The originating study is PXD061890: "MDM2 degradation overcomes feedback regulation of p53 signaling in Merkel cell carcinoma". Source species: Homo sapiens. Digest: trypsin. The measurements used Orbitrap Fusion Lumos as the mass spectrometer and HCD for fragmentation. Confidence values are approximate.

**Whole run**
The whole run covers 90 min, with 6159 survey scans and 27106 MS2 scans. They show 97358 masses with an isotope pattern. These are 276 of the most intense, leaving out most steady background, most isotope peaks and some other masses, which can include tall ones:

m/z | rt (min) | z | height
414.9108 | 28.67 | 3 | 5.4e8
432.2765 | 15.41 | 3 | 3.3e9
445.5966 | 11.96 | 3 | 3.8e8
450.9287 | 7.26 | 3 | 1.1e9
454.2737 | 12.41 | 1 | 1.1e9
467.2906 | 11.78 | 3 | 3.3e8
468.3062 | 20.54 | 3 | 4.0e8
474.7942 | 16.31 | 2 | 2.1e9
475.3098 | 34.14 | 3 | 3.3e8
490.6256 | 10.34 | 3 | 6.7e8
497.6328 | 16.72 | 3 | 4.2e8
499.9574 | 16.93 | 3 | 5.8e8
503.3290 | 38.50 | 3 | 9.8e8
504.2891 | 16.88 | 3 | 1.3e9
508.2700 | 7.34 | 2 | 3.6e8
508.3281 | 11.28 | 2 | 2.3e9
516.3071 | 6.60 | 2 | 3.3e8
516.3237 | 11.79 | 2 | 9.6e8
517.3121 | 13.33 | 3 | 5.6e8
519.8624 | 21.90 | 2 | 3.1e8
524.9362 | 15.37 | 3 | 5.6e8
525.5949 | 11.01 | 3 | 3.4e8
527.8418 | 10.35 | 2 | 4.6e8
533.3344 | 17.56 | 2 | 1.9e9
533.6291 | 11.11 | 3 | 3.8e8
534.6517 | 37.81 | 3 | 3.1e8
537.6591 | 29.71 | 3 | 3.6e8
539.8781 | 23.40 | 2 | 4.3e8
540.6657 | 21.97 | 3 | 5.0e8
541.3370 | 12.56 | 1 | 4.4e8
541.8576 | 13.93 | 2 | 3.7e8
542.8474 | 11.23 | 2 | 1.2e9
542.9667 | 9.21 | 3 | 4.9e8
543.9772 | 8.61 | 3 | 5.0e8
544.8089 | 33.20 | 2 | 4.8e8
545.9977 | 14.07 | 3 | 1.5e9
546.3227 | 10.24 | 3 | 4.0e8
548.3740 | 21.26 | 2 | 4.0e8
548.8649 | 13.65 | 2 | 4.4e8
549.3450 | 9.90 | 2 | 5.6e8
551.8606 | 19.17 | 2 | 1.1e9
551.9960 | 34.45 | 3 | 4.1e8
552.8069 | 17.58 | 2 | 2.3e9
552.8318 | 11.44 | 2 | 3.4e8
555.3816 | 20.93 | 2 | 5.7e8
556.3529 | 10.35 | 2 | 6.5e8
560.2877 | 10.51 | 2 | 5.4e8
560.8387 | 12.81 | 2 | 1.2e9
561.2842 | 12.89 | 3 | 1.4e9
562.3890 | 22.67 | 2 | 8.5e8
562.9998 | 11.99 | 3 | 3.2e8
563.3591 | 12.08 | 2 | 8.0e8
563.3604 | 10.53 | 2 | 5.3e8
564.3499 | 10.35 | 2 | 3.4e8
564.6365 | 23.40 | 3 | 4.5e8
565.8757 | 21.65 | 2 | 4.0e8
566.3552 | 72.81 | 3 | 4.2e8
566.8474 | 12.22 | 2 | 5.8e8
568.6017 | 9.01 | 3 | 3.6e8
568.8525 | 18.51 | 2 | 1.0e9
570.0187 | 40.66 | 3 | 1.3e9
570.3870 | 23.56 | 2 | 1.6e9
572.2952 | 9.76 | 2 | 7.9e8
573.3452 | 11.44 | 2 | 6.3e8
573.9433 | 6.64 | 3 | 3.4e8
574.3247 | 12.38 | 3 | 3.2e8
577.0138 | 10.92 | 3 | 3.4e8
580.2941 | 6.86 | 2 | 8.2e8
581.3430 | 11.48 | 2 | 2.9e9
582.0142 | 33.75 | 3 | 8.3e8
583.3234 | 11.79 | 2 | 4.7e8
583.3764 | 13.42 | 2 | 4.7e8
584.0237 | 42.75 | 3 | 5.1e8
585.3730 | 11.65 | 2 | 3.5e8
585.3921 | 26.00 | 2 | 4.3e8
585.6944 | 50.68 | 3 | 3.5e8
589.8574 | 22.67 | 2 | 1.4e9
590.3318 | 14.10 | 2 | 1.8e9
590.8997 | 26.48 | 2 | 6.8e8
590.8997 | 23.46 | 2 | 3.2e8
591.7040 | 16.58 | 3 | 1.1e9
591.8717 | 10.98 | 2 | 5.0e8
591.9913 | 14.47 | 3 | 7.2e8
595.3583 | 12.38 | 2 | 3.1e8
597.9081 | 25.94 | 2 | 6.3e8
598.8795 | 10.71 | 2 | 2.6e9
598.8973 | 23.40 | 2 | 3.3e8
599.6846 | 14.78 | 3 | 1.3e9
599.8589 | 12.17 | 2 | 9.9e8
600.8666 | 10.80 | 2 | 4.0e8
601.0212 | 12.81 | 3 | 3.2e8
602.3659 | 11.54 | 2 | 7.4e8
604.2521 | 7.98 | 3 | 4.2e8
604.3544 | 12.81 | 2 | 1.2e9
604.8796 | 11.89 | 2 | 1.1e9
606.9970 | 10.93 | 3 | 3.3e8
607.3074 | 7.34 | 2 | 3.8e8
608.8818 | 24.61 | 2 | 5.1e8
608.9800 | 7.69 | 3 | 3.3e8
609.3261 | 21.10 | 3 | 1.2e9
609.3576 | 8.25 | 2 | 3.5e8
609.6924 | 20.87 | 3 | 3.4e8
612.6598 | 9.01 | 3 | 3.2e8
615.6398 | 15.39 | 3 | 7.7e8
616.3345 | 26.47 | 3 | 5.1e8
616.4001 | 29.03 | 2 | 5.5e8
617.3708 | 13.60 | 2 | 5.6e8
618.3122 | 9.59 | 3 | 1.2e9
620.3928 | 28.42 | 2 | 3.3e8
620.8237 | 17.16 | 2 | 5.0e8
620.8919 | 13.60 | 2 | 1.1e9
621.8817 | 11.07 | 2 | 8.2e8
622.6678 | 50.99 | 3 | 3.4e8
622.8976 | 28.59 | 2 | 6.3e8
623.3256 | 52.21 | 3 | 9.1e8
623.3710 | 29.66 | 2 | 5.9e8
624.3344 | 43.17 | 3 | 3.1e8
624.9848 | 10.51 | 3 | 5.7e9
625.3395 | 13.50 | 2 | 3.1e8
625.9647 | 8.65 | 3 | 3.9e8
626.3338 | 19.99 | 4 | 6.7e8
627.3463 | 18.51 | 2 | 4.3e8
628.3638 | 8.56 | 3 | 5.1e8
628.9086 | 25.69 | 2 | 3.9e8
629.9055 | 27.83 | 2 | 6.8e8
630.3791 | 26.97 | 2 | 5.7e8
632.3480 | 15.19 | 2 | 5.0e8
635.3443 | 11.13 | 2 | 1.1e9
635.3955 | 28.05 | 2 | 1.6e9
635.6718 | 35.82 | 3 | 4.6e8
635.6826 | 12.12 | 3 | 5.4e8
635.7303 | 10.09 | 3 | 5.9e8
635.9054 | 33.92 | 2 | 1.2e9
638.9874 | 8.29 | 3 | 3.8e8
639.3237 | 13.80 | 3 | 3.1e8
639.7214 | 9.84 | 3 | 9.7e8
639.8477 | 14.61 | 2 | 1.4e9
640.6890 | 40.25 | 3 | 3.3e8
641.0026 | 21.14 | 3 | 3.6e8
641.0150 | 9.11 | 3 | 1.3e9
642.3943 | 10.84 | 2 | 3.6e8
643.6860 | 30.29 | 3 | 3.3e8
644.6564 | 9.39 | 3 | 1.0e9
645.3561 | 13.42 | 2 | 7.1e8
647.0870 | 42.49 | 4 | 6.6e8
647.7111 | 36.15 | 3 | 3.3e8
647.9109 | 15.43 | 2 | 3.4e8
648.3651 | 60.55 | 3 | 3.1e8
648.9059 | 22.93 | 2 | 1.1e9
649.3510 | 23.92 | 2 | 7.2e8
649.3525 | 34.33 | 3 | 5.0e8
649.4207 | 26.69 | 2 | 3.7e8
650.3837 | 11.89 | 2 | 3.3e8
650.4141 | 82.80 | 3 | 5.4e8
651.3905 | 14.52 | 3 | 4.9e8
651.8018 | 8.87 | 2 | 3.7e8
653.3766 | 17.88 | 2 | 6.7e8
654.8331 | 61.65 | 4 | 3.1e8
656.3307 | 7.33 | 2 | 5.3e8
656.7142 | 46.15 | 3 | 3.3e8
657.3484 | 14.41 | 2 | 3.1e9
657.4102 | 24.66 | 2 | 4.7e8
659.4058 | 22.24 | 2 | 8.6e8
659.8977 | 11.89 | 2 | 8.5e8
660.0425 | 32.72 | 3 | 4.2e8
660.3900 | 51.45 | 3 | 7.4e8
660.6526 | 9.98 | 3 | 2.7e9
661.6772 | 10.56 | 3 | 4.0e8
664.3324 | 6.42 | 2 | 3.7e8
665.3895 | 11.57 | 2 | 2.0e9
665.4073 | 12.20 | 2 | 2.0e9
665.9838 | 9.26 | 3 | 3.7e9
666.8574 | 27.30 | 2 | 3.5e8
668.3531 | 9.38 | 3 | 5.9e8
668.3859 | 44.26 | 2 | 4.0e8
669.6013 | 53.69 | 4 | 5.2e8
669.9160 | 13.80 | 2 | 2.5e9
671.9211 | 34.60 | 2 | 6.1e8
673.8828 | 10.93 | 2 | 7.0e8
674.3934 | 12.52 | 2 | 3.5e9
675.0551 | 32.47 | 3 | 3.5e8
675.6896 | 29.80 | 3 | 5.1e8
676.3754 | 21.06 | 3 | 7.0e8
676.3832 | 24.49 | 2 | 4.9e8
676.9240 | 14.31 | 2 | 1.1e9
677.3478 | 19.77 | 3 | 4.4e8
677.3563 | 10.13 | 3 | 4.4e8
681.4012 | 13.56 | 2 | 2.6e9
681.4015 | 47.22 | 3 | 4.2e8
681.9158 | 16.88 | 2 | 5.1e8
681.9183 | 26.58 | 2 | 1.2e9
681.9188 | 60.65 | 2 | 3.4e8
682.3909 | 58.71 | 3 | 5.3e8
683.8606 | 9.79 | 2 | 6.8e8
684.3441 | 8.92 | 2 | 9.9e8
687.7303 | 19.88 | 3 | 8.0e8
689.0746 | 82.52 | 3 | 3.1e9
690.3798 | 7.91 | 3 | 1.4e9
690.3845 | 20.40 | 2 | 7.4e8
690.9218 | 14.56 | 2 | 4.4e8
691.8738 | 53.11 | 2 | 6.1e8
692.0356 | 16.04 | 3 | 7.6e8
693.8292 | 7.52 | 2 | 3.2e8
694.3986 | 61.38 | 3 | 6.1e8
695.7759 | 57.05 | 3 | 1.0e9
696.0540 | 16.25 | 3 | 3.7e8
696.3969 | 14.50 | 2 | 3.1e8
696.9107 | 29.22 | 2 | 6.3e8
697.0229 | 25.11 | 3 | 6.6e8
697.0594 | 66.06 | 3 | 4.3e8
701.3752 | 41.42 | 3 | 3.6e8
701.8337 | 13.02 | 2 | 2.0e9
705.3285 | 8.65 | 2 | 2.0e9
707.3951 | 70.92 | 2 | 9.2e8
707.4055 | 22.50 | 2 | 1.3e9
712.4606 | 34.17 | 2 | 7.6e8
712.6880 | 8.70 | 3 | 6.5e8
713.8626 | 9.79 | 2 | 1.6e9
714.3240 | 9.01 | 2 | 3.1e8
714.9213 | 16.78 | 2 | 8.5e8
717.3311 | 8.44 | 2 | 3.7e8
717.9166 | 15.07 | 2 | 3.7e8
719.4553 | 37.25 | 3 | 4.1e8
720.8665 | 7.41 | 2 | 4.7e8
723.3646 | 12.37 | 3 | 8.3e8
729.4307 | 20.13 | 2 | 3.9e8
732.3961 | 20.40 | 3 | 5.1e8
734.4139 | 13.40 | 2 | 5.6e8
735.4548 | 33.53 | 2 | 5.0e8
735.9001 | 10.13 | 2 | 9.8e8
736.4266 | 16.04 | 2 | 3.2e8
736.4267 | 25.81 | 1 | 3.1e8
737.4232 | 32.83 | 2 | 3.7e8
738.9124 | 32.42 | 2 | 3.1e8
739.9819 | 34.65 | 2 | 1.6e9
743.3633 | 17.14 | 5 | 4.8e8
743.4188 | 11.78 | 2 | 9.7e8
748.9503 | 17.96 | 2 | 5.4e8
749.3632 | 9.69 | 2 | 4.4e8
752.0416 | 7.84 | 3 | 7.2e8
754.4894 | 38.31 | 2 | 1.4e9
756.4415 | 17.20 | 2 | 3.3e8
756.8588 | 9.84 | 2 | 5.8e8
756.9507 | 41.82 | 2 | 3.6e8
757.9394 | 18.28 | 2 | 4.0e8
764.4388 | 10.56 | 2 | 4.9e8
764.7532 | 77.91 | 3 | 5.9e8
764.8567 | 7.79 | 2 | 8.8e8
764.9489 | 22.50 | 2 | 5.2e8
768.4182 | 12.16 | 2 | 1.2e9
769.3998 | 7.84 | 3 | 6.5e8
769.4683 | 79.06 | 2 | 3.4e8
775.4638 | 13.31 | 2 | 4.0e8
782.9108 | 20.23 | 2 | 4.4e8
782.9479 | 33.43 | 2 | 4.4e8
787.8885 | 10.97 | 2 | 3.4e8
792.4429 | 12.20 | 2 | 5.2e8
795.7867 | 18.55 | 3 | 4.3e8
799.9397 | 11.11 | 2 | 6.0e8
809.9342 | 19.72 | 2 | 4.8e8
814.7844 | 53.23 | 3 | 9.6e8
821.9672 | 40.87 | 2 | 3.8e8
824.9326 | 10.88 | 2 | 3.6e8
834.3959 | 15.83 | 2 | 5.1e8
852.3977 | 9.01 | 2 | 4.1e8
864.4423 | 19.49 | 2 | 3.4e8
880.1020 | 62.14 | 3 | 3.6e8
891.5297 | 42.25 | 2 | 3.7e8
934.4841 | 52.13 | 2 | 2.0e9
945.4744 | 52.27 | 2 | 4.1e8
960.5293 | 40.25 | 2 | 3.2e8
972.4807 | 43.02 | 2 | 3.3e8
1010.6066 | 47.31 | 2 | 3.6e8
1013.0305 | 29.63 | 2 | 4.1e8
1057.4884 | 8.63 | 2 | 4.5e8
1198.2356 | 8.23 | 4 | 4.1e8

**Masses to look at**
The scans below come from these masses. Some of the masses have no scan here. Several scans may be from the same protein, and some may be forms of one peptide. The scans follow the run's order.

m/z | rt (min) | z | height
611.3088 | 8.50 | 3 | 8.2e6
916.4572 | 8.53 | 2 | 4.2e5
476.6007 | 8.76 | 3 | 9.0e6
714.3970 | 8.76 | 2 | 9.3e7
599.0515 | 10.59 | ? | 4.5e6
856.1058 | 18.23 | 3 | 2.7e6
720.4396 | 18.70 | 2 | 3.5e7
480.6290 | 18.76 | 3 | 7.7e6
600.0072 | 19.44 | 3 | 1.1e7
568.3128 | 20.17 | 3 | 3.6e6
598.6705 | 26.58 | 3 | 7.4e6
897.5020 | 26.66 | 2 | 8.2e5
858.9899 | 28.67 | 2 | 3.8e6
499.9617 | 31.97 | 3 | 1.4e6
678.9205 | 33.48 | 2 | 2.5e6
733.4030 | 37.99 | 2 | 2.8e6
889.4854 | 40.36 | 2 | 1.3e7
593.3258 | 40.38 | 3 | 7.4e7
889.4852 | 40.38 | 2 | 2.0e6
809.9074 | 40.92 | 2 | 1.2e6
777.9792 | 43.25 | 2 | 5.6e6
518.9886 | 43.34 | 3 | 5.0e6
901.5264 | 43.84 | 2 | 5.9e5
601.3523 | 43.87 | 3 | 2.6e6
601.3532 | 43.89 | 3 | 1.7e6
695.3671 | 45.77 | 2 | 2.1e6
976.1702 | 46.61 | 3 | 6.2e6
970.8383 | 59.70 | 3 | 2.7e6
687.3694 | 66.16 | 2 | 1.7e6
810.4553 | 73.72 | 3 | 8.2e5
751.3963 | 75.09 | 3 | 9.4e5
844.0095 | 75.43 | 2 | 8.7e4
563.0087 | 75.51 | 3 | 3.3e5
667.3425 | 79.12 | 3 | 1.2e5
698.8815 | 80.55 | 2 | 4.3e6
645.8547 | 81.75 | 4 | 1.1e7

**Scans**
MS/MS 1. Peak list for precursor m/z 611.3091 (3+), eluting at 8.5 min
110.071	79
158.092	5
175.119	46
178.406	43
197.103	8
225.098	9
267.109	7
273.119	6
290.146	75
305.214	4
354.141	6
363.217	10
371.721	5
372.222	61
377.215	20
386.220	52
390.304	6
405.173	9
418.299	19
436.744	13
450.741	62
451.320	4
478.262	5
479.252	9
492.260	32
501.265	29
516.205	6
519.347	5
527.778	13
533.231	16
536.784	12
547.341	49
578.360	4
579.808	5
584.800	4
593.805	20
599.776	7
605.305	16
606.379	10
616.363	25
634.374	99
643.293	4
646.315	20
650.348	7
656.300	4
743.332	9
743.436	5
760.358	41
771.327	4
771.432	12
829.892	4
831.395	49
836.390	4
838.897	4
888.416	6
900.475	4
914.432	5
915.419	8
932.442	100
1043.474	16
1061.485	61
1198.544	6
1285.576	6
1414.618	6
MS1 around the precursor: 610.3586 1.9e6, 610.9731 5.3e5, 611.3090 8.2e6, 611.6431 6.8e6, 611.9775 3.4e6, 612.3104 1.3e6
Likeliest peptide: [TMTpro]-IESHETANLQDDR (prob. 99%)
Source protein: PHD finger protein 3 (PHF3, Q92576)
Ion assignments: 175.119 y1+, 290.146 y2+, 405.173 y3+, 533.231 y4+, 646.315 y5+, 760.358 y6+, 831.395 y7+, 932.442 y8+, 1061.485 y9+, 1198.544 y10+, 599.776 y10++, 1285.576 y11+, 643.293 y11++, 1414.618 y12+, 418.299 b1+, 547.341 b2+, 634.374 b3+, 771.432 b4+, 386.220 b4++, 900.475 b5+, 450.741 b5++, 501.265 b6++, 536.784 b7++, 593.805 b8++, 650.348 b9++, 158.092 y1-NH3+, 273.119 y2-NH3+, 516.205 y4-NH3+, 743.332 y6-NH3+, 914.432 y8-H2O+, 915.419 y8-NH3+, 1043.474 y9-H2O+, 616.363 b3-H2O+, 377.215 b4-H2O++, 492.260 b6-H2O++, 527.778 b7-H2O++, 584.800 b8-H2O++, 390.304 a1+, 519.347 a2+, 606.379 a3+, 743.436 a4+, 605.305 precursor-H2O+++, 197.103 SH-CO internal, 225.098 SH internal, 267.109 HE internal, 354.141 ESH internal, 110.071 immonium H, 305.214 cleaved tag

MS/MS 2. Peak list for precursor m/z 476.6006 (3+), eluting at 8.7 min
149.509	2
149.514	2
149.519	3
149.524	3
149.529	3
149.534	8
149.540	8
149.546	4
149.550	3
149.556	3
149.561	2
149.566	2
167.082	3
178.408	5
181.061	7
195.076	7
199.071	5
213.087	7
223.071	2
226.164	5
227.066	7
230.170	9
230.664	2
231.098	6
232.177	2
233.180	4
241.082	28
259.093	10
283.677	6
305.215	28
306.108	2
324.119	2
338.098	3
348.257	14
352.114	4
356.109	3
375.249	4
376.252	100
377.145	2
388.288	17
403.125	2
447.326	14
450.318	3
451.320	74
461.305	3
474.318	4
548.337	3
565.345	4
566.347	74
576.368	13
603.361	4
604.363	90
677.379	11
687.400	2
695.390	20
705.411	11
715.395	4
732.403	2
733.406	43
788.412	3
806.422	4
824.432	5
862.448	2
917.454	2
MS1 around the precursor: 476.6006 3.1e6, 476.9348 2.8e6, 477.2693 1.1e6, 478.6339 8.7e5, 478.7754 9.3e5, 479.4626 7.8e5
Likeliest peptide: [TMTpro]-AVEEEDK[TMTpro] (prob. 95%)
Source protein: 26S proteasome non-ATPase regulatory subunit 14 (PSMD14, O00487)
Ion assignments: 451.320 y1+, 226.164 y1++, 566.347 y2+, 283.677 y2++, 695.390 y3+, 824.432 y4+, 376.252 b1+, 604.363 b3+, 733.406 b4+, 862.448 b5+, 548.337 y2-H2O+, 677.379 y3-H2O+, 806.422 y4-H2O+, 715.395 b4-H2O+, 348.257 a1+, 447.326 a2+, 576.368 a3+, 705.411 a4+, 231.098 EE-CO internal, 241.082 EE-H2O internal, 259.093 EE internal, 305.215 cleaved tag

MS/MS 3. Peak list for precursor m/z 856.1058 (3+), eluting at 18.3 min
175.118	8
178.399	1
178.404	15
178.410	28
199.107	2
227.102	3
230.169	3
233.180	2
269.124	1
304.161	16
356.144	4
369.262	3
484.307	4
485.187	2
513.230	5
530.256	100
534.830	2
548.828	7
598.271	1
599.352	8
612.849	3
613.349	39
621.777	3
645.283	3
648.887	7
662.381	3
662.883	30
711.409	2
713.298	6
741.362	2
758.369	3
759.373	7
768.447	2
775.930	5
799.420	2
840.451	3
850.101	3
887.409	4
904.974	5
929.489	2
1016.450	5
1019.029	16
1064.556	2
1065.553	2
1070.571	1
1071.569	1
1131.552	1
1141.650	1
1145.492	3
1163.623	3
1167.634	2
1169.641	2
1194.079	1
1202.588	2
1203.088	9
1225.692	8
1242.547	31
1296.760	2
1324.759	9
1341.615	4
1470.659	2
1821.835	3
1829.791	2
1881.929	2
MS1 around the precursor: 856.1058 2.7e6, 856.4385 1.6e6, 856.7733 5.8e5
Likeliest peptide: [TMTpro]-K[TMTpro]TEEEVPEEELDPEER (prob. 99%)
Source protein: AT-rich interactive domain-containing protein 4A (ARID4A, P29374)
Ion assignments: 175.118 y1+, 304.161 y2+, 530.256 y4+, 645.283 y5+, 758.369 y6+, 887.409 y7+, 1016.450 y8+, 1145.492 y9+, 1242.547 y10+, 621.777 y10++, 1341.615 y11+, 1470.659 y12+, 1829.791 y15+, 369.262 b1++, 484.307 b3++, 548.828 b4++, 1225.692 b5+, 613.349 b5++, 1324.759 b6+, 662.883 b6++, 711.409 b7++, 775.930 b8++, 840.451 b9++, 904.974 b10++, 1019.029 b12++, 513.230 y4-NH3+, 1296.760 a6+, 850.101 precursor-H2O+++, 199.107 PE-CO internal, 227.102 PE internal, 356.144 PEE internal, 485.187 PEEE internal, 598.271 PEEEL internal, 713.298 PEEELD internal

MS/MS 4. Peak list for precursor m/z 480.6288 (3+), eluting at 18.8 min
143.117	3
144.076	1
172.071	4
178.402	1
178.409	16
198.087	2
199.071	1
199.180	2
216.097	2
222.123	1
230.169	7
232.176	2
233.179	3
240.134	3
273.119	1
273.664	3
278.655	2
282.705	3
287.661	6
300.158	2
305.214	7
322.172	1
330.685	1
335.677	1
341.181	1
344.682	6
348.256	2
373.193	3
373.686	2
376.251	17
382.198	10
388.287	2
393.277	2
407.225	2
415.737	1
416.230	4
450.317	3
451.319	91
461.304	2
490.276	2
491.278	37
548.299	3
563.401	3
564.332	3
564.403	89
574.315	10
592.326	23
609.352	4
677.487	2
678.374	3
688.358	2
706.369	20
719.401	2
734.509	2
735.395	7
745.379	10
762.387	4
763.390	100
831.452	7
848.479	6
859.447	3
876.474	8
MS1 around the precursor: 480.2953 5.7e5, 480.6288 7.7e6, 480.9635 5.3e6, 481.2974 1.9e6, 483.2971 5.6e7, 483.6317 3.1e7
Likeliest peptide: [TMTpro]-ADTNGIIK[TMTpro] (prob. 99%)
Source protein: ATP-dependent RNA helicase DDX19A (DDX19A, Q9NUU7)
Ion assignments: 451.319 y1+, 564.403 y2+, 282.705 y2++, 677.487 y3+, 734.509 y4+, 376.251 b1+, 491.278 b2+, 592.326 b3+, 706.369 b4+, 763.390 b5+, 876.474 b6+, 574.315 b3-H2O+, 688.358 b4-H2O+, 745.379 b5-H2O+, 859.447 b6-NH3+, 348.256 a1+, 564.332 a3+, 678.374 a4+, 735.395 a5+, 848.479 a6+, 144.076 NG-CO internal, 172.071 NG internal, 198.087 TN-H2O internal, 216.097 TN internal, 273.119 TNG internal, 305.214 cleaved tag

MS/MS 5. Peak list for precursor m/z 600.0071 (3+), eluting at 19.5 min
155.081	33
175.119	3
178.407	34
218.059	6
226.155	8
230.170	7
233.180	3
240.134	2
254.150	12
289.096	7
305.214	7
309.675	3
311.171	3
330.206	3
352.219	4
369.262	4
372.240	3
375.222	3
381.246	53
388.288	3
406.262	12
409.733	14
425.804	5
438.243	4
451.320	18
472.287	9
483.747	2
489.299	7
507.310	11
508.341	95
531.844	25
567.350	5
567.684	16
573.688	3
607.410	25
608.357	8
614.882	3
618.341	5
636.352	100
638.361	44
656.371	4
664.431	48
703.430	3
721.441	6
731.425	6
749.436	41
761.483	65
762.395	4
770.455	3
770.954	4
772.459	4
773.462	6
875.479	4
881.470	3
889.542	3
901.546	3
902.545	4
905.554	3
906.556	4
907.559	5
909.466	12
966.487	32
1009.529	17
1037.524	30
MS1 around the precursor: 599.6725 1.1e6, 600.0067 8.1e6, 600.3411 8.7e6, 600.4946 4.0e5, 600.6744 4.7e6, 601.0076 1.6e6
Likeliest peptide: [TMTpro]-TTEIC[Carbamidomethyl]GAPGVGK[TMTpro] (prob. 99%)
Source protein: DNA repair protein RAD51 homolog 3 (RAD51C, O43502)
Ion assignments: 451.320 y1+, 508.341 y2+, 607.410 y3+, 664.431 y4+, 761.483 y5+, 381.246 y5++, 889.542 y7+, 406.262 b1+, 507.310 b2+, 636.352 b3+, 749.436 b4+, 909.466 b5+, 966.487 b6+, 1037.524 b7+, 489.299 b2-H2O+, 618.341 b3-H2O+, 731.425 b4-H2O+, 608.357 a3+, 721.441 a4+, 881.470 a5+, 1009.529 a7+, 155.081 PG internal, 218.059 C[Carbamidomethyl]G internal, 254.150 PGV internal, 289.096 C[Carbamidomethyl]GA internal, 311.171 PGVG internal, 305.214 cleaved tag

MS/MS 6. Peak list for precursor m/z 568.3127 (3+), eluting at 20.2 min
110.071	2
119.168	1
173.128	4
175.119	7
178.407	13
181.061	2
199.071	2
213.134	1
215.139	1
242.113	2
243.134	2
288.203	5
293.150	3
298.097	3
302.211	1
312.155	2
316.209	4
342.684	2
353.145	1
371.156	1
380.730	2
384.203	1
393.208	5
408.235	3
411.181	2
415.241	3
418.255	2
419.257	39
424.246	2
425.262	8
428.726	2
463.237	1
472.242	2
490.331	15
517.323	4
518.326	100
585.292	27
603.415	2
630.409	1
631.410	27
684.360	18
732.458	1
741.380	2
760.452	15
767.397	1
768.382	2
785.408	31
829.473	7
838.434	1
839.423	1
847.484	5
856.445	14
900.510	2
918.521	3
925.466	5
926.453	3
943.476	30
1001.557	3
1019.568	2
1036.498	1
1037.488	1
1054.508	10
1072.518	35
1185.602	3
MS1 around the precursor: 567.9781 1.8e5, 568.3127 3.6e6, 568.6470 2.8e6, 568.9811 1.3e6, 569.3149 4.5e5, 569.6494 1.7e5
Likeliest peptide: [TMTpro]-NVIESATVC[Carbamidomethyl]HLR (prob. 99%)
Source protein: E3 ubiquitin-protein ligase SHPRH (SHPRH, Q149N8)
Ion assignments: 175.119 y1+, 288.203 y2+, 425.262 y3+, 213.134 y3++, 585.292 y4+, 293.150 y4++, 684.360 y5+, 342.684 y5++, 785.408 y6+, 393.208 y6++, 856.445 y7+, 428.726 y7++, 943.476 y8+, 472.242 y8++, 1072.518 y9+, 1185.602 y10+, 419.257 b1+, 518.326 b2+, 631.410 b3+, 760.452 b4+, 847.484 b5+, 918.521 b6+, 1019.568 b7+, 408.235 y3-NH3+, 767.397 y6-H2O+, 768.382 y6-NH3+, 384.203 y6-H2O++, 838.434 y7-H2O+, 839.423 y7-NH3+, 925.466 y8-H2O+, 926.453 y8-NH3+, 463.237 y8-H2O++, 1054.508 y9-H2O+, 829.473 b5-H2O+, 900.510 b6-H2O+, 1001.557 b7-H2O+, 490.331 a2+, 603.415 a3+, 732.458 a4+, 215.139 IE-CO internal, 243.134 IE internal, 298.097 C[Carbamidomethyl]H internal, 411.181 C[Carbamidomethyl]HL internal, 110.071 immonium H

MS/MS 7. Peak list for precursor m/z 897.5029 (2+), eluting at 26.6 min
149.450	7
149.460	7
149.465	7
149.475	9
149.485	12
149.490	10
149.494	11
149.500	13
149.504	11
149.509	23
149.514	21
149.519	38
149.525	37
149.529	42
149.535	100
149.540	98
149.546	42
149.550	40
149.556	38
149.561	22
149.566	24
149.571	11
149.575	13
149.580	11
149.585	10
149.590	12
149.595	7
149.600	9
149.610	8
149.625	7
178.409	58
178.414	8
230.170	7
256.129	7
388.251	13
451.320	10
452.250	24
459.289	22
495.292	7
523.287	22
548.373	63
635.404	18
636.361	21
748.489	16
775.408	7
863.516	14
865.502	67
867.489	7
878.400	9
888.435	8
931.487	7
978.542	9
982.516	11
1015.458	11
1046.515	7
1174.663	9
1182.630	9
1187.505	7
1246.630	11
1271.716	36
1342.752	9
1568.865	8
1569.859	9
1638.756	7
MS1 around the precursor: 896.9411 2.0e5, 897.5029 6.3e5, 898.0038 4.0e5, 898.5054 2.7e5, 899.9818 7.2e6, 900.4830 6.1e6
Likeliest peptide: [TMTpro]-M[Oxidation]APPVDDLSPK[TMTpro] (prob. 99%)
Source protein: PHD finger protein 3 (PHF3, Q92576)
Ion assignments: 451.320 y1+, 548.373 y2+, 635.404 y3+, 748.489 y4+, 863.516 y5+, 978.542 y6+, 1174.663 y8+, 1271.716 y9+, 636.361 y9++, 1342.752 y10+, 452.250 b1+, 523.287 b2+, 931.487 b6+, 1046.515 b7+, 1246.630 b9+, 459.289 b2-CH4SO+, 867.489 b6-CH4SO+, 982.516 b7-CH4SO+, 1182.630 b9-CH4SO+, 495.292 a2+, 865.502 precursor-CH4SO++

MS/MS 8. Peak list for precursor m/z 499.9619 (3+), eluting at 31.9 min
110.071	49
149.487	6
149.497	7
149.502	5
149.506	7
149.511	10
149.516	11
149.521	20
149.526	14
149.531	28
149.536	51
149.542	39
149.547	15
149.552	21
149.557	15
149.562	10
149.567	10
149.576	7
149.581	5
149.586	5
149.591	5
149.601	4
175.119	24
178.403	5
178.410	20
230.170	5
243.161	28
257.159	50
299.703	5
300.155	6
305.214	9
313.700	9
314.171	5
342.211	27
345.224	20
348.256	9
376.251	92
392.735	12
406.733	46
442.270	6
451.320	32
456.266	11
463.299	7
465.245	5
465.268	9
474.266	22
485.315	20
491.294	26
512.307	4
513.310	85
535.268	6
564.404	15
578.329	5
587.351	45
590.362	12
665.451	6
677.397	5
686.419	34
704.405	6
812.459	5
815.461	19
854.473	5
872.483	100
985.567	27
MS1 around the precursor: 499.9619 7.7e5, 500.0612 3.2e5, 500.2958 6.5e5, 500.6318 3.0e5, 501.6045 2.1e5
Likeliest peptide: [TMTpro]-AHLGEVLEAVR (prob. 99%)
Source protein: Triple functional domain protein (TRIO, O75962)
Ion assignments: 175.119 y1+, 345.224 y3+, 474.266 y4+, 587.351 y5+, 686.419 y6+, 815.461 y7+, 872.483 y8+, 985.567 y9+, 376.251 b1+, 513.310 b2+, 257.159 b2++, 313.700 b3++, 342.211 b4++, 812.459 b5+, 406.733 b5++, 456.266 b6++, 854.473 y8-H2O+, 348.256 a1+, 485.315 a2+, 300.155 LGE internal, 314.171 LEA internal, 110.071 immonium H, 305.214 cleaved tag

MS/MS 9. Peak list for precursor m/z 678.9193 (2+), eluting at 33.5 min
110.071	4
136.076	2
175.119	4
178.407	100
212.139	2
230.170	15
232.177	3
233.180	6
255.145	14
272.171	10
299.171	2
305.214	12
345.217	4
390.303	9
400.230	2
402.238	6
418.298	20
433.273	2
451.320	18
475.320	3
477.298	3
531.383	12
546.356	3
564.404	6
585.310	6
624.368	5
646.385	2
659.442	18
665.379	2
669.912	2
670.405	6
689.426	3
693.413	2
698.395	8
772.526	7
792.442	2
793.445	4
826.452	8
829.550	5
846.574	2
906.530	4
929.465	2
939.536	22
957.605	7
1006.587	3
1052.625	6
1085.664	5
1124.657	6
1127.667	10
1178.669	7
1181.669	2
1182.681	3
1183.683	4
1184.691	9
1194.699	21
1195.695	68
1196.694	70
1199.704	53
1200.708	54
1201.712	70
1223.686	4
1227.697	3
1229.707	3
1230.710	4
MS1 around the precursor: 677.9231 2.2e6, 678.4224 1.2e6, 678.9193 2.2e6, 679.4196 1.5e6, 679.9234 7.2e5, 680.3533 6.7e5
Likeliest peptide: [TMTpro]-LLQLGQQPR (prob. 99%)
Source protein: Plakophilin-3 (PKP3, Q9Y446)
Ion assignments: 175.119 y1+, 272.171 y2+, 400.230 y3+, 585.310 y5+, 698.395 y6+, 826.452 y7+, 939.536 y8+, 418.298 b1+, 531.383 b2+, 659.442 b3+, 772.526 b4+, 829.550 b5+, 957.605 b6+, 1085.664 b7+, 255.145 y2-NH3+, 390.303 a1+, 669.912 precursor-H2O++, 670.405 precursor-NH3++, 299.171 QLG internal, 305.214 cleaved tag

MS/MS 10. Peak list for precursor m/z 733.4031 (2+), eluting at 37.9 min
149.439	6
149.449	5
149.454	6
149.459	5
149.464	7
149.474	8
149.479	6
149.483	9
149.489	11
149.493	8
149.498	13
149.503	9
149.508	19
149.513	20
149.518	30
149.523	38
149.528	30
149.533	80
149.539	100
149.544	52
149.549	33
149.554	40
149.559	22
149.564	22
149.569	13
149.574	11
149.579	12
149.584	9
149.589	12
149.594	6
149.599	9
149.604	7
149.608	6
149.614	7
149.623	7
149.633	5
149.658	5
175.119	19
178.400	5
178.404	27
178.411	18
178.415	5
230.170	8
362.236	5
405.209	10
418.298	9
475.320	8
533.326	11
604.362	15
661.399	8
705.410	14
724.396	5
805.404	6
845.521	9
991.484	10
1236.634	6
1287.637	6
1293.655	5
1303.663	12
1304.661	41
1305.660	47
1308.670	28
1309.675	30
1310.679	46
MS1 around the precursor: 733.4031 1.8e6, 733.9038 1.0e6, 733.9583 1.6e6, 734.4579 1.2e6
Likeliest peptide: [TMTpro]-GLWAISETER (prob. 90%)
Source protein: E3 ubiquitin-protein ligase SHPRH (SHPRH, Q149N8)
Ion assignments: 175.119 y1+, 405.209 y3+, 805.404 y7+, 991.484 y8+, 362.236 b1+, 475.320 b2+, 661.399 b3+, 845.521 b5+, 724.396 precursor-H2O++

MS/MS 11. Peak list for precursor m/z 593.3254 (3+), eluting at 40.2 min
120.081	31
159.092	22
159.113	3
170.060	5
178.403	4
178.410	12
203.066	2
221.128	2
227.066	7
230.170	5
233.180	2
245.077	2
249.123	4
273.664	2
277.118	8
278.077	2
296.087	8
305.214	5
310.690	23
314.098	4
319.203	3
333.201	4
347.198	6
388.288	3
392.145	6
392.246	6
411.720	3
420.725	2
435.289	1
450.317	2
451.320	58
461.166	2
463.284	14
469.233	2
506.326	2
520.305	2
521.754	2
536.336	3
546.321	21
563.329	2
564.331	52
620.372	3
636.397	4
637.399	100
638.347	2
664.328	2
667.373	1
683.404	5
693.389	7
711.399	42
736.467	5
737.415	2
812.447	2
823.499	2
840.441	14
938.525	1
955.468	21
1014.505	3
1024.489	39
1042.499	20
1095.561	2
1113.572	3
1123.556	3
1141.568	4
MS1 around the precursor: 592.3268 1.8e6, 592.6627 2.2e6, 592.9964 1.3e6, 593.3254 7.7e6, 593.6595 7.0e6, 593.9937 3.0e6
Likeliest peptide: [TMTpro]-SATFEDSVWK[TMTpro] (prob. 99%)
Source protein: ATP-dependent RNA helicase DDX19A (DDX19A, Q9NUU7) (or a close relative)
Ion assignments: 451.320 y1+, 637.399 y2+, 319.203 y2++, 736.467 y3+, 823.499 y4+, 938.525 y5+, 392.246 b1+, 463.284 b2+, 564.331 b3+, 711.399 b4+, 840.441 b5+, 955.468 b6+, 1042.499 b7+, 1141.568 b8+, 620.372 y2-NH3+, 310.690 y2-NH3++, 546.321 b3-H2O+, 693.389 b4-H2O+, 1024.489 b7-H2O+, 1123.556 b8-H2O+, 435.289 a2+, 536.336 a3+, 683.404 a4+, 812.447 a5+, 1014.505 a7+, 1113.572 a8+, 203.066 DS internal, 221.128 TF-CO internal, 227.066 ED-H2O internal, 245.077 ED internal, 249.123 TF internal, 277.118 FE internal, 392.145 FED internal, 120.081 immonium F, 159.092 immonium W, 305.214 cleaved tag

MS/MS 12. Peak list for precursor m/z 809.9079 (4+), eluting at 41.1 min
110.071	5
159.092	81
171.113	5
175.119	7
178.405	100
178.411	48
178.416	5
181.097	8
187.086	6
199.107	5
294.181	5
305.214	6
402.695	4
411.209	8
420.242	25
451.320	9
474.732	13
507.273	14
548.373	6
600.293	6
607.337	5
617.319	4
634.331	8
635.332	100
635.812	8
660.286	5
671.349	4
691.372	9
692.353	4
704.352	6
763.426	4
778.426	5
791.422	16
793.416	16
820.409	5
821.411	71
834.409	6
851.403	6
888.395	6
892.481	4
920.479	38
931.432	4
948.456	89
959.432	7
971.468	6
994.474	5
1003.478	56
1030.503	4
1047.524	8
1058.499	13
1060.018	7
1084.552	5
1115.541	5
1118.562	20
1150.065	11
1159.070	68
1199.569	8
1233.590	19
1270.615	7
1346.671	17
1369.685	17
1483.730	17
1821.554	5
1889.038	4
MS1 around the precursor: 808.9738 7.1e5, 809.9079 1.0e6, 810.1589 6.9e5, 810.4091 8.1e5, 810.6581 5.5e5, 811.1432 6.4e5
Likeliest peptide: [TMTpro]-N[Deamidated]SQWVPTLPNSSHHLDAVPC[Carbamidomethyl]STTINR (prob. 99%)
Source protein: SWI/SNF-related matrix-associated actin-dependent regulator of chromatin subfamily B member 1 (SMARCB1, Q12824)
Ion assignments: 175.119 y1+, 691.372 y6+, 851.403 y7+, 948.456 y8+, 474.732 y8++, 1047.524 y9+, 1233.590 y11+, 1346.671 y12+, 1483.730 y13+, 1003.478 y18++, 1159.070 y21++, 420.242 b1+, 507.273 b2+, 635.332 b3+, 821.411 b4+, 920.479 b5+, 931.432 y8-NH3+, 1030.503 y9-NH3+, 994.474 y18-H2O++, 1150.065 y21-H2O++, 617.319 b3-H2O+, 607.337 a3+, 793.416 a4+, 892.481 a5+, 171.113 AV internal, 181.097 PT-H2O internal, 199.107 PT internal, 660.286 PNSSHH internal, 110.071 immonium H, 159.092 immonium W, 305.214 cleaved tag

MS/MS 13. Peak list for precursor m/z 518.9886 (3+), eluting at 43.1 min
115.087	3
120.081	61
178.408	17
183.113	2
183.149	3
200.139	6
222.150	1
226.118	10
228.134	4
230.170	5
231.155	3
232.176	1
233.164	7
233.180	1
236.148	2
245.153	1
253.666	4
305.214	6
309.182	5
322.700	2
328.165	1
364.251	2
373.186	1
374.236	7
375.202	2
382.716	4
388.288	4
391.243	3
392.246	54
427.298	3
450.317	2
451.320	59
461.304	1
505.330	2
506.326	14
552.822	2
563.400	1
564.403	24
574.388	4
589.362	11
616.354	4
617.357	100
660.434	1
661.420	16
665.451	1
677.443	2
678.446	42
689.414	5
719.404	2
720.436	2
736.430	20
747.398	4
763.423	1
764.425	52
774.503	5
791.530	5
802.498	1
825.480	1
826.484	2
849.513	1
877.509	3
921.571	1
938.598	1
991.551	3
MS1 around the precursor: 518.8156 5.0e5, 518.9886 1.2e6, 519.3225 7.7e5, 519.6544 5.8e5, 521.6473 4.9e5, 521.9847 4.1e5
Likeliest peptide: [TMTpro]-SPQFINLK[TMTpro] (prob. 99%)
Source protein: PHD finger protein 3 (PHF3, Q92576)
Ion assignments: 451.320 y1+, 564.403 y2+, 678.446 y3+, 791.530 y4+, 938.598 y5+, 392.246 b1+, 617.357 b3+, 764.425 b4+, 877.509 b5+, 991.551 b6+, 660.434 y3-H2O+, 661.420 y3-NH3+, 774.503 y4-NH3+, 921.571 y5-NH3+, 747.398 b4-NH3+, 364.251 a1+, 461.304 a2+, 589.362 a3+, 736.430 a4+, 849.513 a5+, 200.139 IN-CO internal, 226.118 PQ internal, 228.134 IN internal, 373.186 PQF internal, 375.202 FIN internal, 120.081 immonium F, 305.214 cleaved tag

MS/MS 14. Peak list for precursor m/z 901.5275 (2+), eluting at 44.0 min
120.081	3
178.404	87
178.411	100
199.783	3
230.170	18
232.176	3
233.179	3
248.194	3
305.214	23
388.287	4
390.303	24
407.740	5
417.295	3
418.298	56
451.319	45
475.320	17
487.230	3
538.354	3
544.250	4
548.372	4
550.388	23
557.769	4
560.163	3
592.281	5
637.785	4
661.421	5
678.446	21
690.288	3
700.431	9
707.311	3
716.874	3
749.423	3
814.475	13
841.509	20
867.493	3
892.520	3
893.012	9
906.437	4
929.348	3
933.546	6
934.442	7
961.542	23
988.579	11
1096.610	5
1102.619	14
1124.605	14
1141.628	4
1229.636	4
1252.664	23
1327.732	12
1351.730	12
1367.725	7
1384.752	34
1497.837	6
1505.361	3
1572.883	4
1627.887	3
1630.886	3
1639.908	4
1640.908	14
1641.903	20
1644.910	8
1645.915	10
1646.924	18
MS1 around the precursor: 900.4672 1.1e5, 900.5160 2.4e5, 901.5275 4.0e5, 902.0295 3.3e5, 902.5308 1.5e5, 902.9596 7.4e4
Likeliest peptide: [TMTpro]-IGPQNFYQVK[TMTpro] (prob. 99%)
Source protein: PHD finger protein 3 (PHF3, Q92576)
Ion assignments: 451.319 y1+, 550.388 y2+, 678.446 y3+, 841.509 y4+, 988.579 y5+, 1102.619 y6+, 1327.732 y8+, 1384.752 y9+, 418.298 b1+, 475.320 b2+, 700.431 b4+, 814.475 b5+, 961.542 b6+, 1124.605 b7+, 1252.664 b8+, 1351.730 b9+, 661.421 y3-NH3+, 1367.725 y9-NH3+, 390.303 a1+, 933.546 a6+, 1096.610 a7+, 892.520 precursor-H2O++, 893.012 precursor-NH3++, 487.230 PQNF internal, 120.081 immonium F, 305.214 cleaved tag

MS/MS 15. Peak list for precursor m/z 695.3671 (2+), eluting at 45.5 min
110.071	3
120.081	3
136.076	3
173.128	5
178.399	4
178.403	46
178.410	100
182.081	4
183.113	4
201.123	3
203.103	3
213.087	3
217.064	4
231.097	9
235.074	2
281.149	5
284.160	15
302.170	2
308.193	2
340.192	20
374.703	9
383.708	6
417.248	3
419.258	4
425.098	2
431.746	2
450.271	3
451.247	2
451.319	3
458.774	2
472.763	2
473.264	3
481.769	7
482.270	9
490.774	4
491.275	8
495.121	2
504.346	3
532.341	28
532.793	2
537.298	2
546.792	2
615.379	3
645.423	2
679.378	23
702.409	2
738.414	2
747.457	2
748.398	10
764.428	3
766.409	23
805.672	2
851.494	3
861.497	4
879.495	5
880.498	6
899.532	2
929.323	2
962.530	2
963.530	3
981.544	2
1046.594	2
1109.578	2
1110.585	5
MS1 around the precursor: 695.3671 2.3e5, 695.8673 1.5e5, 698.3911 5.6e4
Likeliest peptide: [TMTpro]-GGIM[Oxidation]SLTEVY (prob. 99%)
Source protein: Vacuolar protein-sorting-associated protein 36 (VPS36, Q86VN1)
Ion assignments: 182.081 y1+, 281.149 y2+, 419.258 b2+, 532.341 b3+, 679.378 b4+, 766.409 b5+, 879.495 b6+, 1109.578 b8+, 615.379 b4-CH4SO+, 702.409 b5-CH4SO+, 748.398 b5-H2O+, 962.530 b7-H2O+, 504.346 a3+, 738.414 a5+, 851.494 a6+, 284.160 SLT-H2O internal, 302.170 SLT internal, 136.076 immonium Y

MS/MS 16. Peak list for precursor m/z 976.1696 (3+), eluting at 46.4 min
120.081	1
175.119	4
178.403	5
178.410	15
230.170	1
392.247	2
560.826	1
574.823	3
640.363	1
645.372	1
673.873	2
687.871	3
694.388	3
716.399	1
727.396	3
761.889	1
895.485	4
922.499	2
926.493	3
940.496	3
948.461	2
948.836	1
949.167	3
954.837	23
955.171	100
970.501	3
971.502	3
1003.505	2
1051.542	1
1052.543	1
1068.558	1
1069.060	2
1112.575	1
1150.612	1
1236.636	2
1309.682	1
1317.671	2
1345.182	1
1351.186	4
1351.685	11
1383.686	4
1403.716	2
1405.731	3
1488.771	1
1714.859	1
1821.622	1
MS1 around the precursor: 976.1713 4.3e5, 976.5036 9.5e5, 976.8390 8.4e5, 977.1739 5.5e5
Likeliest peptide: [TMTpro]-STFSPAPRPEM[Oxidation]PGTVEVESTFLAR (prob. 90%)
Source protein: PHD finger protein 3 (PHF3, Q92576)
Ion assignments: 175.119 y1+, 694.388 y6+, 922.499 y8+, 1051.542 y9+, 1150.612 y10+, 1405.731 y13+, 392.247 b1+, 640.363 b3+, 727.396 b4+, 895.485 b6+, 574.823 b8++, 687.871 b10++, 1052.543 b17++, 1488.771 y14-CH4SO+, 1714.859 y16-CH4SO+, 954.837 precursor-CH4SO+++, 970.501 precursor-NH3+++, 120.081 immonium F

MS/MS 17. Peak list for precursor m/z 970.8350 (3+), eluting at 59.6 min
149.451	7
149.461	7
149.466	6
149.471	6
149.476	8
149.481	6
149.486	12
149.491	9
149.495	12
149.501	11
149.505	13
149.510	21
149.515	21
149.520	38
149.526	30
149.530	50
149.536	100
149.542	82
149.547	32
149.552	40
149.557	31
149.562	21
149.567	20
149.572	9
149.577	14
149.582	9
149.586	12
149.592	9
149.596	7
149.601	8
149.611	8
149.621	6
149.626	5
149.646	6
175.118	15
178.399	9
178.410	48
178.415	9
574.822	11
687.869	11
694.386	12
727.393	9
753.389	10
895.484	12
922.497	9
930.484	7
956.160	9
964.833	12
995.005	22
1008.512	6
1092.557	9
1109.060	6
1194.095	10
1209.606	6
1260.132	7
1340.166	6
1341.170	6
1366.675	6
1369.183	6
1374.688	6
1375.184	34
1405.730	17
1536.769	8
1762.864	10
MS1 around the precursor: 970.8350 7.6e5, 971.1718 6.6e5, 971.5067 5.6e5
Against scan 16, this peptide measures about 16.00 Da lighter. Recurring here: scan 16's b4+, b6+, b8++, b10++, y1+, y6+, y8+ and y13+.
Likeliest peptide: [TMTpro]-STFSPAPRPEMPGTVEVESTFLAR (prob. 90%)
Source protein: PHD finger protein 3 (PHF3, Q92576)
Ion assignments: 175.118 y1+, 694.386 y6+, 922.497 y8+, 1405.730 y13+, 1536.769 y14+, 1762.864 y16+, 1008.512 y18++, 1092.557 y20++, 1209.606 y22++, 1260.132 y23++, 727.393 b4+, 895.484 b6+, 574.822 b8++, 687.869 b10++, 753.389 b11++, 930.484 b15++, 995.005 b16++, 1109.060 b18++, 1194.095 b20-H2O++, 964.833 precursor-H2O+++

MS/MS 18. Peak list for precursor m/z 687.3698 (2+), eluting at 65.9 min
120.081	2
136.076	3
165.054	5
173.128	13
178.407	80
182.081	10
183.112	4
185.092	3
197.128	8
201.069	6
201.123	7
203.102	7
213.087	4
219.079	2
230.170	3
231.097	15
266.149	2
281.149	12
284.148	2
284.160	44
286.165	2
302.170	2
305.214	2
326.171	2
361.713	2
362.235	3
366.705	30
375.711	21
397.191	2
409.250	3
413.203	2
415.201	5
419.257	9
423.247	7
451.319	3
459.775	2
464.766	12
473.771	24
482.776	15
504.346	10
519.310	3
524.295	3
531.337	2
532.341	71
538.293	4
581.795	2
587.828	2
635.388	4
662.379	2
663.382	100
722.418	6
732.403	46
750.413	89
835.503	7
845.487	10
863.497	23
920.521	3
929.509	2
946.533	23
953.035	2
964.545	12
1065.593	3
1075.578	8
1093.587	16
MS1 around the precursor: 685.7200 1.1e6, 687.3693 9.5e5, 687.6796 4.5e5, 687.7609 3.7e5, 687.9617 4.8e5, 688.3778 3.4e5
Relative to scan 15, this peptide measures about 15.99 Da lighter. Recurring here: scan 15's b2+, b3+, y1+ and y2+. Moved by the same mass: scan 15's b4+ to 663.382, b5+ to 750.413, b6+ to 863.497, b8+ to 1093.587.
Likeliest peptide: [TMTpro]-GGIMSLTEVY (prob. 99%)
Source protein: Vacuolar protein-sorting-associated protein 36 (VPS36, Q86VN1)
Ion assignments: 182.081 y1+, 281.149 y2+, 362.235 b1+, 419.257 b2+, 532.341 b3+, 663.382 b4+, 750.413 b5+, 863.497 b6+, 964.545 b7+, 1093.587 b8+, 732.403 b5-H2O+, 845.487 b6-H2O+, 946.533 b7-H2O+, 1075.578 b8-H2O+, 504.346 a3+, 635.388 a4+, 722.418 a5+, 835.503 a6+, 1065.593 a8+, 173.128 SL-CO internal, 183.112 SL-H2O internal, 201.069 MS-H2O internal, 201.123 SL internal, 203.102 TE-CO internal, 213.087 TE-H2O internal, 219.079 MS internal, 231.097 TE internal, 284.160 SLT-H2O internal, 302.170 SLT internal, 136.076 immonium Y, 305.214 cleaved tag

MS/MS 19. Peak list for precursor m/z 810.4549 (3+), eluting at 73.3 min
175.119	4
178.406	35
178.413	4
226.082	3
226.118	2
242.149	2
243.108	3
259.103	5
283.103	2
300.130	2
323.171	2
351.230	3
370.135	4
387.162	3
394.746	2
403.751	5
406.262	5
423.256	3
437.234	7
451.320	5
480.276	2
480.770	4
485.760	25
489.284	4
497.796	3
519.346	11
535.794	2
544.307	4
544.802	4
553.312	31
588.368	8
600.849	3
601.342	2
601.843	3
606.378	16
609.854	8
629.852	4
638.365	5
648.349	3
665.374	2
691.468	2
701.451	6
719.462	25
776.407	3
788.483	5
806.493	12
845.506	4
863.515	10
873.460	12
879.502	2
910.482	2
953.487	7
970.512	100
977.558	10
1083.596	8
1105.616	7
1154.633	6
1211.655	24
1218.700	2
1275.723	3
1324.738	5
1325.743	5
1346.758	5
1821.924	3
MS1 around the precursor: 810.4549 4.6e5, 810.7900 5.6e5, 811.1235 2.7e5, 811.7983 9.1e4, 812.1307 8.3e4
Likeliest peptide: [TMTpro]-TLSLSGNQLGALPPQLC[Carbamidomethyl]SLR (prob. 99%)
Source protein: Leucine-rich repeat-containing protein 57 (LRRC57, Q8N9N7)
Ion assignments: 175.119 y1+, 648.349 y5+, 776.407 y6+, 873.460 y7+, 437.234 y7++, 970.512 y8+, 485.760 y8++, 1083.596 y9+, 1154.633 y10+, 1211.655 y11+, 1324.738 y12+, 406.262 b1+, 519.346 b2+, 606.378 b3+, 719.462 b4+, 806.493 b5+, 863.515 b6+, 977.558 b7+, 1105.616 b8+, 1218.700 b9+, 1275.723 b10+, 1346.758 b11+, 953.487 y8-NH3+, 588.368 b3-H2O+, 701.451 b4-H2O+, 788.483 b5-H2O+, 845.506 b6-H2O+, 691.468 a4+, 226.118 PQ internal, 242.149 QL internal, 243.108 NQ internal, 259.103 SGN internal, 300.130 GNQ internal, 323.171 PPQ internal, 387.162 SGNQ internal, 1325.743 y12+ 13C

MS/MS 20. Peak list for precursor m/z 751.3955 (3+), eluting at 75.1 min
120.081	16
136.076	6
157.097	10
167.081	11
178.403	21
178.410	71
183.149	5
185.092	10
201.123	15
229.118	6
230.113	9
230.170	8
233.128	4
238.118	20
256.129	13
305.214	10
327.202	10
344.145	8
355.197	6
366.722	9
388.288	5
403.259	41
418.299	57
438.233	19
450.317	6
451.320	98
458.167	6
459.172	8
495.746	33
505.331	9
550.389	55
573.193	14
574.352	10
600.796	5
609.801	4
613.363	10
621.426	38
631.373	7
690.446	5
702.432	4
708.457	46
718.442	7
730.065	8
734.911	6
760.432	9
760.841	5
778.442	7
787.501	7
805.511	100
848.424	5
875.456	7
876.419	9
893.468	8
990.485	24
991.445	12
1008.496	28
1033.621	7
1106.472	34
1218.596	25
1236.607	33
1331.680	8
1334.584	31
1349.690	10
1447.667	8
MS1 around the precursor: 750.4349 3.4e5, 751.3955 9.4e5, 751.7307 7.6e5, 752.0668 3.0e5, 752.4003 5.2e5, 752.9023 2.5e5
Likeliest peptide: [TMTpro]-LSS[Phospho]GFDDIDLPSAVK[TMTpro] (prob. 95%)
Source protein: Plakophilin-3 (PKP3, Q9Y446)
Ion assignments: 451.320 y1+, 550.389 y2+, 621.426 y3+, 708.457 y4+, 805.511 y5+, 403.259 y5++, 1033.621 y7+, 631.373 y9++, 418.299 b1+, 505.331 b2+, 876.419 b5+, 991.445 b6+, 1106.472 b7+, 1334.584 b9+, 1447.667 b10+, 690.446 y4-H2O+, 787.501 y5-H2O+, 574.352 b3-H3PO4+, 778.442 b5-H3PO4+, 893.468 b6-H3PO4+, 1008.496 b7-H3PO4+, 1236.607 b9-H3PO4+, 1349.690 b10-H3PO4+, 848.424 a5+, 157.097 PS-CO internal, 167.081 PS-H2O internal, 185.092 PS internal, 201.123 DI-CO internal, 229.118 DI internal, 238.118 PSA-H2O internal, 256.129 PSA internal, 344.145 DDI internal, 355.197 PSAV internal, 459.172 DDID internal, 120.081 immonium F, 305.214 cleaved tag

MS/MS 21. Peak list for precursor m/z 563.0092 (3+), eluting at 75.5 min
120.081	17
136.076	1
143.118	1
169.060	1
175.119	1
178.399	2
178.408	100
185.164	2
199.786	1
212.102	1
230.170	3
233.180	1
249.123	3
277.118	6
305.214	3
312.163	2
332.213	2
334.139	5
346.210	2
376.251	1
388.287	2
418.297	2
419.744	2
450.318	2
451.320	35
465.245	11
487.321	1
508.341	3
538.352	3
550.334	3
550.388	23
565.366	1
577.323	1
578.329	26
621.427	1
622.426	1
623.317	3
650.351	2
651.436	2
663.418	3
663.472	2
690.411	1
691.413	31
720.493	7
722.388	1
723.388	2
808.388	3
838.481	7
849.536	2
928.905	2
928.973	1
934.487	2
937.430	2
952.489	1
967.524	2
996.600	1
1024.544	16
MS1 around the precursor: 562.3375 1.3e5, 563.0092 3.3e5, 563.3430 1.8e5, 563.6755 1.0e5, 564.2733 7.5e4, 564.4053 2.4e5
Likeliest peptide: [TMTpro]-C[Carbamidomethyl]LIFEGLVK[TMTpro] (prob. 99%)
Source protein: E3 ubiquitin-protein ligase SHPRH (SHPRH, Q149N8)
Ion assignments: 451.320 y1+, 550.388 y2+, 663.472 y3+, 720.493 y4+, 849.536 y5+, 996.600 y6+, 465.245 b1+, 578.329 b2+, 691.413 b3+, 838.481 b4+, 967.524 b5+, 1024.544 b6+, 550.334 a2+, 663.418 a3+, 249.123 FE-CO internal, 277.118 FE internal, 334.139 FEG internal, 120.081 immonium F, 305.214 cleaved tag

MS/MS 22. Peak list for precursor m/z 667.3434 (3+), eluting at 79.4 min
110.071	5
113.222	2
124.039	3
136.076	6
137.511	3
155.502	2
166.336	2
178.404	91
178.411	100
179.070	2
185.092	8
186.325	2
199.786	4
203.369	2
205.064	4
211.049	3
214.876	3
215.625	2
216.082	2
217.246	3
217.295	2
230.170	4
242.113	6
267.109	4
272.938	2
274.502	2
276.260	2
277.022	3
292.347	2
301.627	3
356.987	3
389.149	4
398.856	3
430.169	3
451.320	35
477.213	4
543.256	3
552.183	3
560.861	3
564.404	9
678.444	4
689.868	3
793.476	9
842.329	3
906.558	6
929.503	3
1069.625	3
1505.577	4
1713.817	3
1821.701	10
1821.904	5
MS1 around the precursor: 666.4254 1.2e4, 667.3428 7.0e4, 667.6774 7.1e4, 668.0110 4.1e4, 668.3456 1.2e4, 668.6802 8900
Likeliest peptide: [Acetyl]-AAGM[Oxidation]YLEHYLDNLK[TMTpro] (prob. 99%)
Source protein: Isoform 3 of Inhibitor of growth protein 4 (ING4, Q9UNL4-3)
Ion assignments: 451.320 y1+, 564.404 y2+, 678.444 y3+, 793.476 y4+, 906.558 y5+, 1069.625 y6+, 185.092 b2+, 242.113 b3+, 389.149 b4+, 430.169 EHY internal, 543.256 YLEH internal, 110.071 immonium H, 136.076 immonium Y

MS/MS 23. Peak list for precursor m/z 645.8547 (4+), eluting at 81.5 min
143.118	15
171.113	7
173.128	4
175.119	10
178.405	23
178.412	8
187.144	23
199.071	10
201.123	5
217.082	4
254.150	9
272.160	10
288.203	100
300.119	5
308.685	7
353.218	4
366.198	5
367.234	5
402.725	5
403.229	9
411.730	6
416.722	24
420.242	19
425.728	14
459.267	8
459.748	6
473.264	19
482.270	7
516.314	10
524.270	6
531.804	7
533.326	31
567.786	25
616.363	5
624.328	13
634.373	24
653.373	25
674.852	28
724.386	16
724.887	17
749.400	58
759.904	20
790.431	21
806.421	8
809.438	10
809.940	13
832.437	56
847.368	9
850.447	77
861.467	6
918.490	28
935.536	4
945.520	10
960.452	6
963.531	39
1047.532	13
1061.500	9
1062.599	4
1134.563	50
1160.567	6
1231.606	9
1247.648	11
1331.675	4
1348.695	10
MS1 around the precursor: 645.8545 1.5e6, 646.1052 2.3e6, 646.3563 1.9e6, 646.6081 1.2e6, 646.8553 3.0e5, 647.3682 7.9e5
Likeliest peptide: [TMTpro]-DITDTLVAVTISEGAHHLDLR (prob. 99%)
Source protein: Lysosomal Pro-X carboxypeptidase (PRCP, P42785)
Ion assignments: 175.119 y1+, 288.203 y2+, 403.229 y3+, 516.314 y4+, 653.373 y5+, 790.431 y6+, 861.467 y7+, 918.490 y8+, 459.748 y8++, 1047.532 y9+, 524.270 y9++, 1134.563 y10+, 567.786 y10++, 1247.648 y11+, 624.328 y11++, 1348.695 y12+, 674.852 y12++, 724.386 y13++, 759.904 y14++, 809.438 y15++, 420.242 b1+, 533.326 b2+, 634.373 b3+, 749.400 b4+, 850.447 b5+, 963.531 b6+, 1062.599 b7+, 1331.675 y12-NH3+, 616.363 b3-H2O+, 832.437 b5-H2O+, 945.520 b6-H2O+, 935.536 a6+, 143.118 VA-CO internal, 171.113 VA internal, 173.128 VT-CO internal, 199.071 TD-H2O internal, 201.123 VT internal, 217.082 TD internal, 254.150 AVT-H2O internal, 272.160 AVT internal, 724.887 y13++ 13C, 809.940 y15++ 13C

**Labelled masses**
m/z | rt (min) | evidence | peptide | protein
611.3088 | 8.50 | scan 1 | [TMTpro]-IESHETANLQDDR | PHF3
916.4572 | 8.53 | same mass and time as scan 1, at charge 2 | [TMTpro]-IESHETANLQDDR | PHF3
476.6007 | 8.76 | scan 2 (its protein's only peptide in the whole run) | [TMTpro]-AVEEEDK[TMTpro] | PSMD14 (rests on one peptide)
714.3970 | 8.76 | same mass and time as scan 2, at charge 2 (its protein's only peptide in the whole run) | [TMTpro]-AVEEEDK[TMTpro] | PSMD14 (rests on one peptide)
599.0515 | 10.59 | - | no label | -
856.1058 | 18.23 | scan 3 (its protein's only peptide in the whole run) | [TMTpro]-K[TMTpro]TEEEVPEEELDPEER | ARID4A (rests on one peptide)
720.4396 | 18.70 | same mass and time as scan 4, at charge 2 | [TMTpro]-ADTNGIIK[TMTpro] | DDX19A
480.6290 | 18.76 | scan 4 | [TMTpro]-ADTNGIIK[TMTpro] | DDX19A
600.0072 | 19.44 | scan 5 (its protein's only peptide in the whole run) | [TMTpro]-TTEIC[Carbamidomethyl]GAPGVGK[TMTpro] | RAD51C (rests on one peptide)
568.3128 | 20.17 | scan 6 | [TMTpro]-NVIESATVC[Carbamidomethyl]HLR | SHPRH
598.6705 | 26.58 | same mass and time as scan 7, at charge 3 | [TMTpro]-M[Oxidation]APPVDDLSPK[TMTpro] | PHF3
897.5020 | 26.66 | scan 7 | [TMTpro]-M[Oxidation]APPVDDLSPK[TMTpro] | PHF3
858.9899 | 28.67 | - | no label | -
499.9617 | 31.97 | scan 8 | [TMTpro]-AHLGEVLEAVR | TRIO
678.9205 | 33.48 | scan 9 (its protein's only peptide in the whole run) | [TMTpro]-LLQLGQQPR | PKP3 (rests on one peptide)
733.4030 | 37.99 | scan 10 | [TMTpro]-GLWAISETER | SHPRH
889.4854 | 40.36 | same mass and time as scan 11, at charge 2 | [TMTpro]-SATFEDSVWK[TMTpro] | DDX19A (or a close relative)
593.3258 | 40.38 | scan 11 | [TMTpro]-SATFEDSVWK[TMTpro] | DDX19A (or a close relative)
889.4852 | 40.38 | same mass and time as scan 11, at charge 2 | [TMTpro]-SATFEDSVWK[TMTpro] | DDX19A (or a close relative)
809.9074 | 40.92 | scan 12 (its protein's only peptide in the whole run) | [TMTpro]-N[Deamidated]SQWVPTLPNSSHHLDAVPC[Carbamidomethyl]STTINR | SMARCB1 (rests on one peptide)
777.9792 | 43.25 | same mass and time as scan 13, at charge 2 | [TMTpro]-SPQFINLK[TMTpro] | PHF3
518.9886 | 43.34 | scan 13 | [TMTpro]-SPQFINLK[TMTpro] | PHF3
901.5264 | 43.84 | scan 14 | [TMTpro]-IGPQNFYQVK[TMTpro] | PHF3
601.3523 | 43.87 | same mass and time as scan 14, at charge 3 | [TMTpro]-IGPQNFYQVK[TMTpro] | PHF3
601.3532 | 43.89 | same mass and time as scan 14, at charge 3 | [TMTpro]-IGPQNFYQVK[TMTpro] | PHF3
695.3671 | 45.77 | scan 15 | [TMTpro]-GGIM[Oxidation]SLTEVY | VPS36
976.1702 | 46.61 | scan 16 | [TMTpro]-STFSPAPRPEM[Oxidation]PGTVEVESTFLAR | PHF3
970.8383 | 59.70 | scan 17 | [TMTpro]-STFSPAPRPEMPGTVEVESTFLAR | PHF3
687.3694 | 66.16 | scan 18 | [TMTpro]-GGIMSLTEVY | VPS36
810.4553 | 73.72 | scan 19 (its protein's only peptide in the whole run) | [TMTpro]-TLSLSGNQLGALPPQLC[Carbamidomethyl]SLR | LRRC57 (rests on one peptide)
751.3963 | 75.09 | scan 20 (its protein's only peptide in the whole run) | [TMTpro]-LSS[Phospho]GFDDIDLPSAVK[TMTpro] | PKP3 (rests on one peptide)
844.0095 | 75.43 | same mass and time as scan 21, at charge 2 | [TMTpro]-C[Carbamidomethyl]LIFEGLVK[TMTpro] | SHPRH
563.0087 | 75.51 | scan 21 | [TMTpro]-C[Carbamidomethyl]LIFEGLVK[TMTpro] | SHPRH
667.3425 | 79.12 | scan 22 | [Acetyl]-AAGM[Oxidation]YLEHYLDNLK[TMTpro] | ING4
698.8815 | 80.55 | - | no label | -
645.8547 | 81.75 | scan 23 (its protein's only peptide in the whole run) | [TMTpro]-DITDTLVAVTISEGAHHLDLR | PRCP (rests on one peptide)

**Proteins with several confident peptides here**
- Scans 1, 7, 13, 14, 16 and 17: 5 peptides of PHD finger protein 3 (PHF3, Q92576). These scans cover residues 459-471, 1125-1135, 1181-1204, 1642-1649 and 1879-1888 of its 2039 residues.
- Scans 4 and 11: 2 peptides of ATP-dependent RNA helicase DDX19A (DDX19A, Q9NUU7). These scans cover residues 32-39 and 273-282 of its 478 residues. 1 of the peptides could also come from a close relative.
- Scans 6, 10 and 21: 3 peptides of E3 ubiquitin-protein ligase SHPRH (SHPRH, Q149N8). These scans cover residues 489-497, 1221-1232 and 1290-1299 of its 1683 residues.
- Scans 9 and 20: 2 peptides of Plakophilin-3 (PKP3, Q9Y446). These scans cover residues 54-62 and 312-326 of its 797 residues.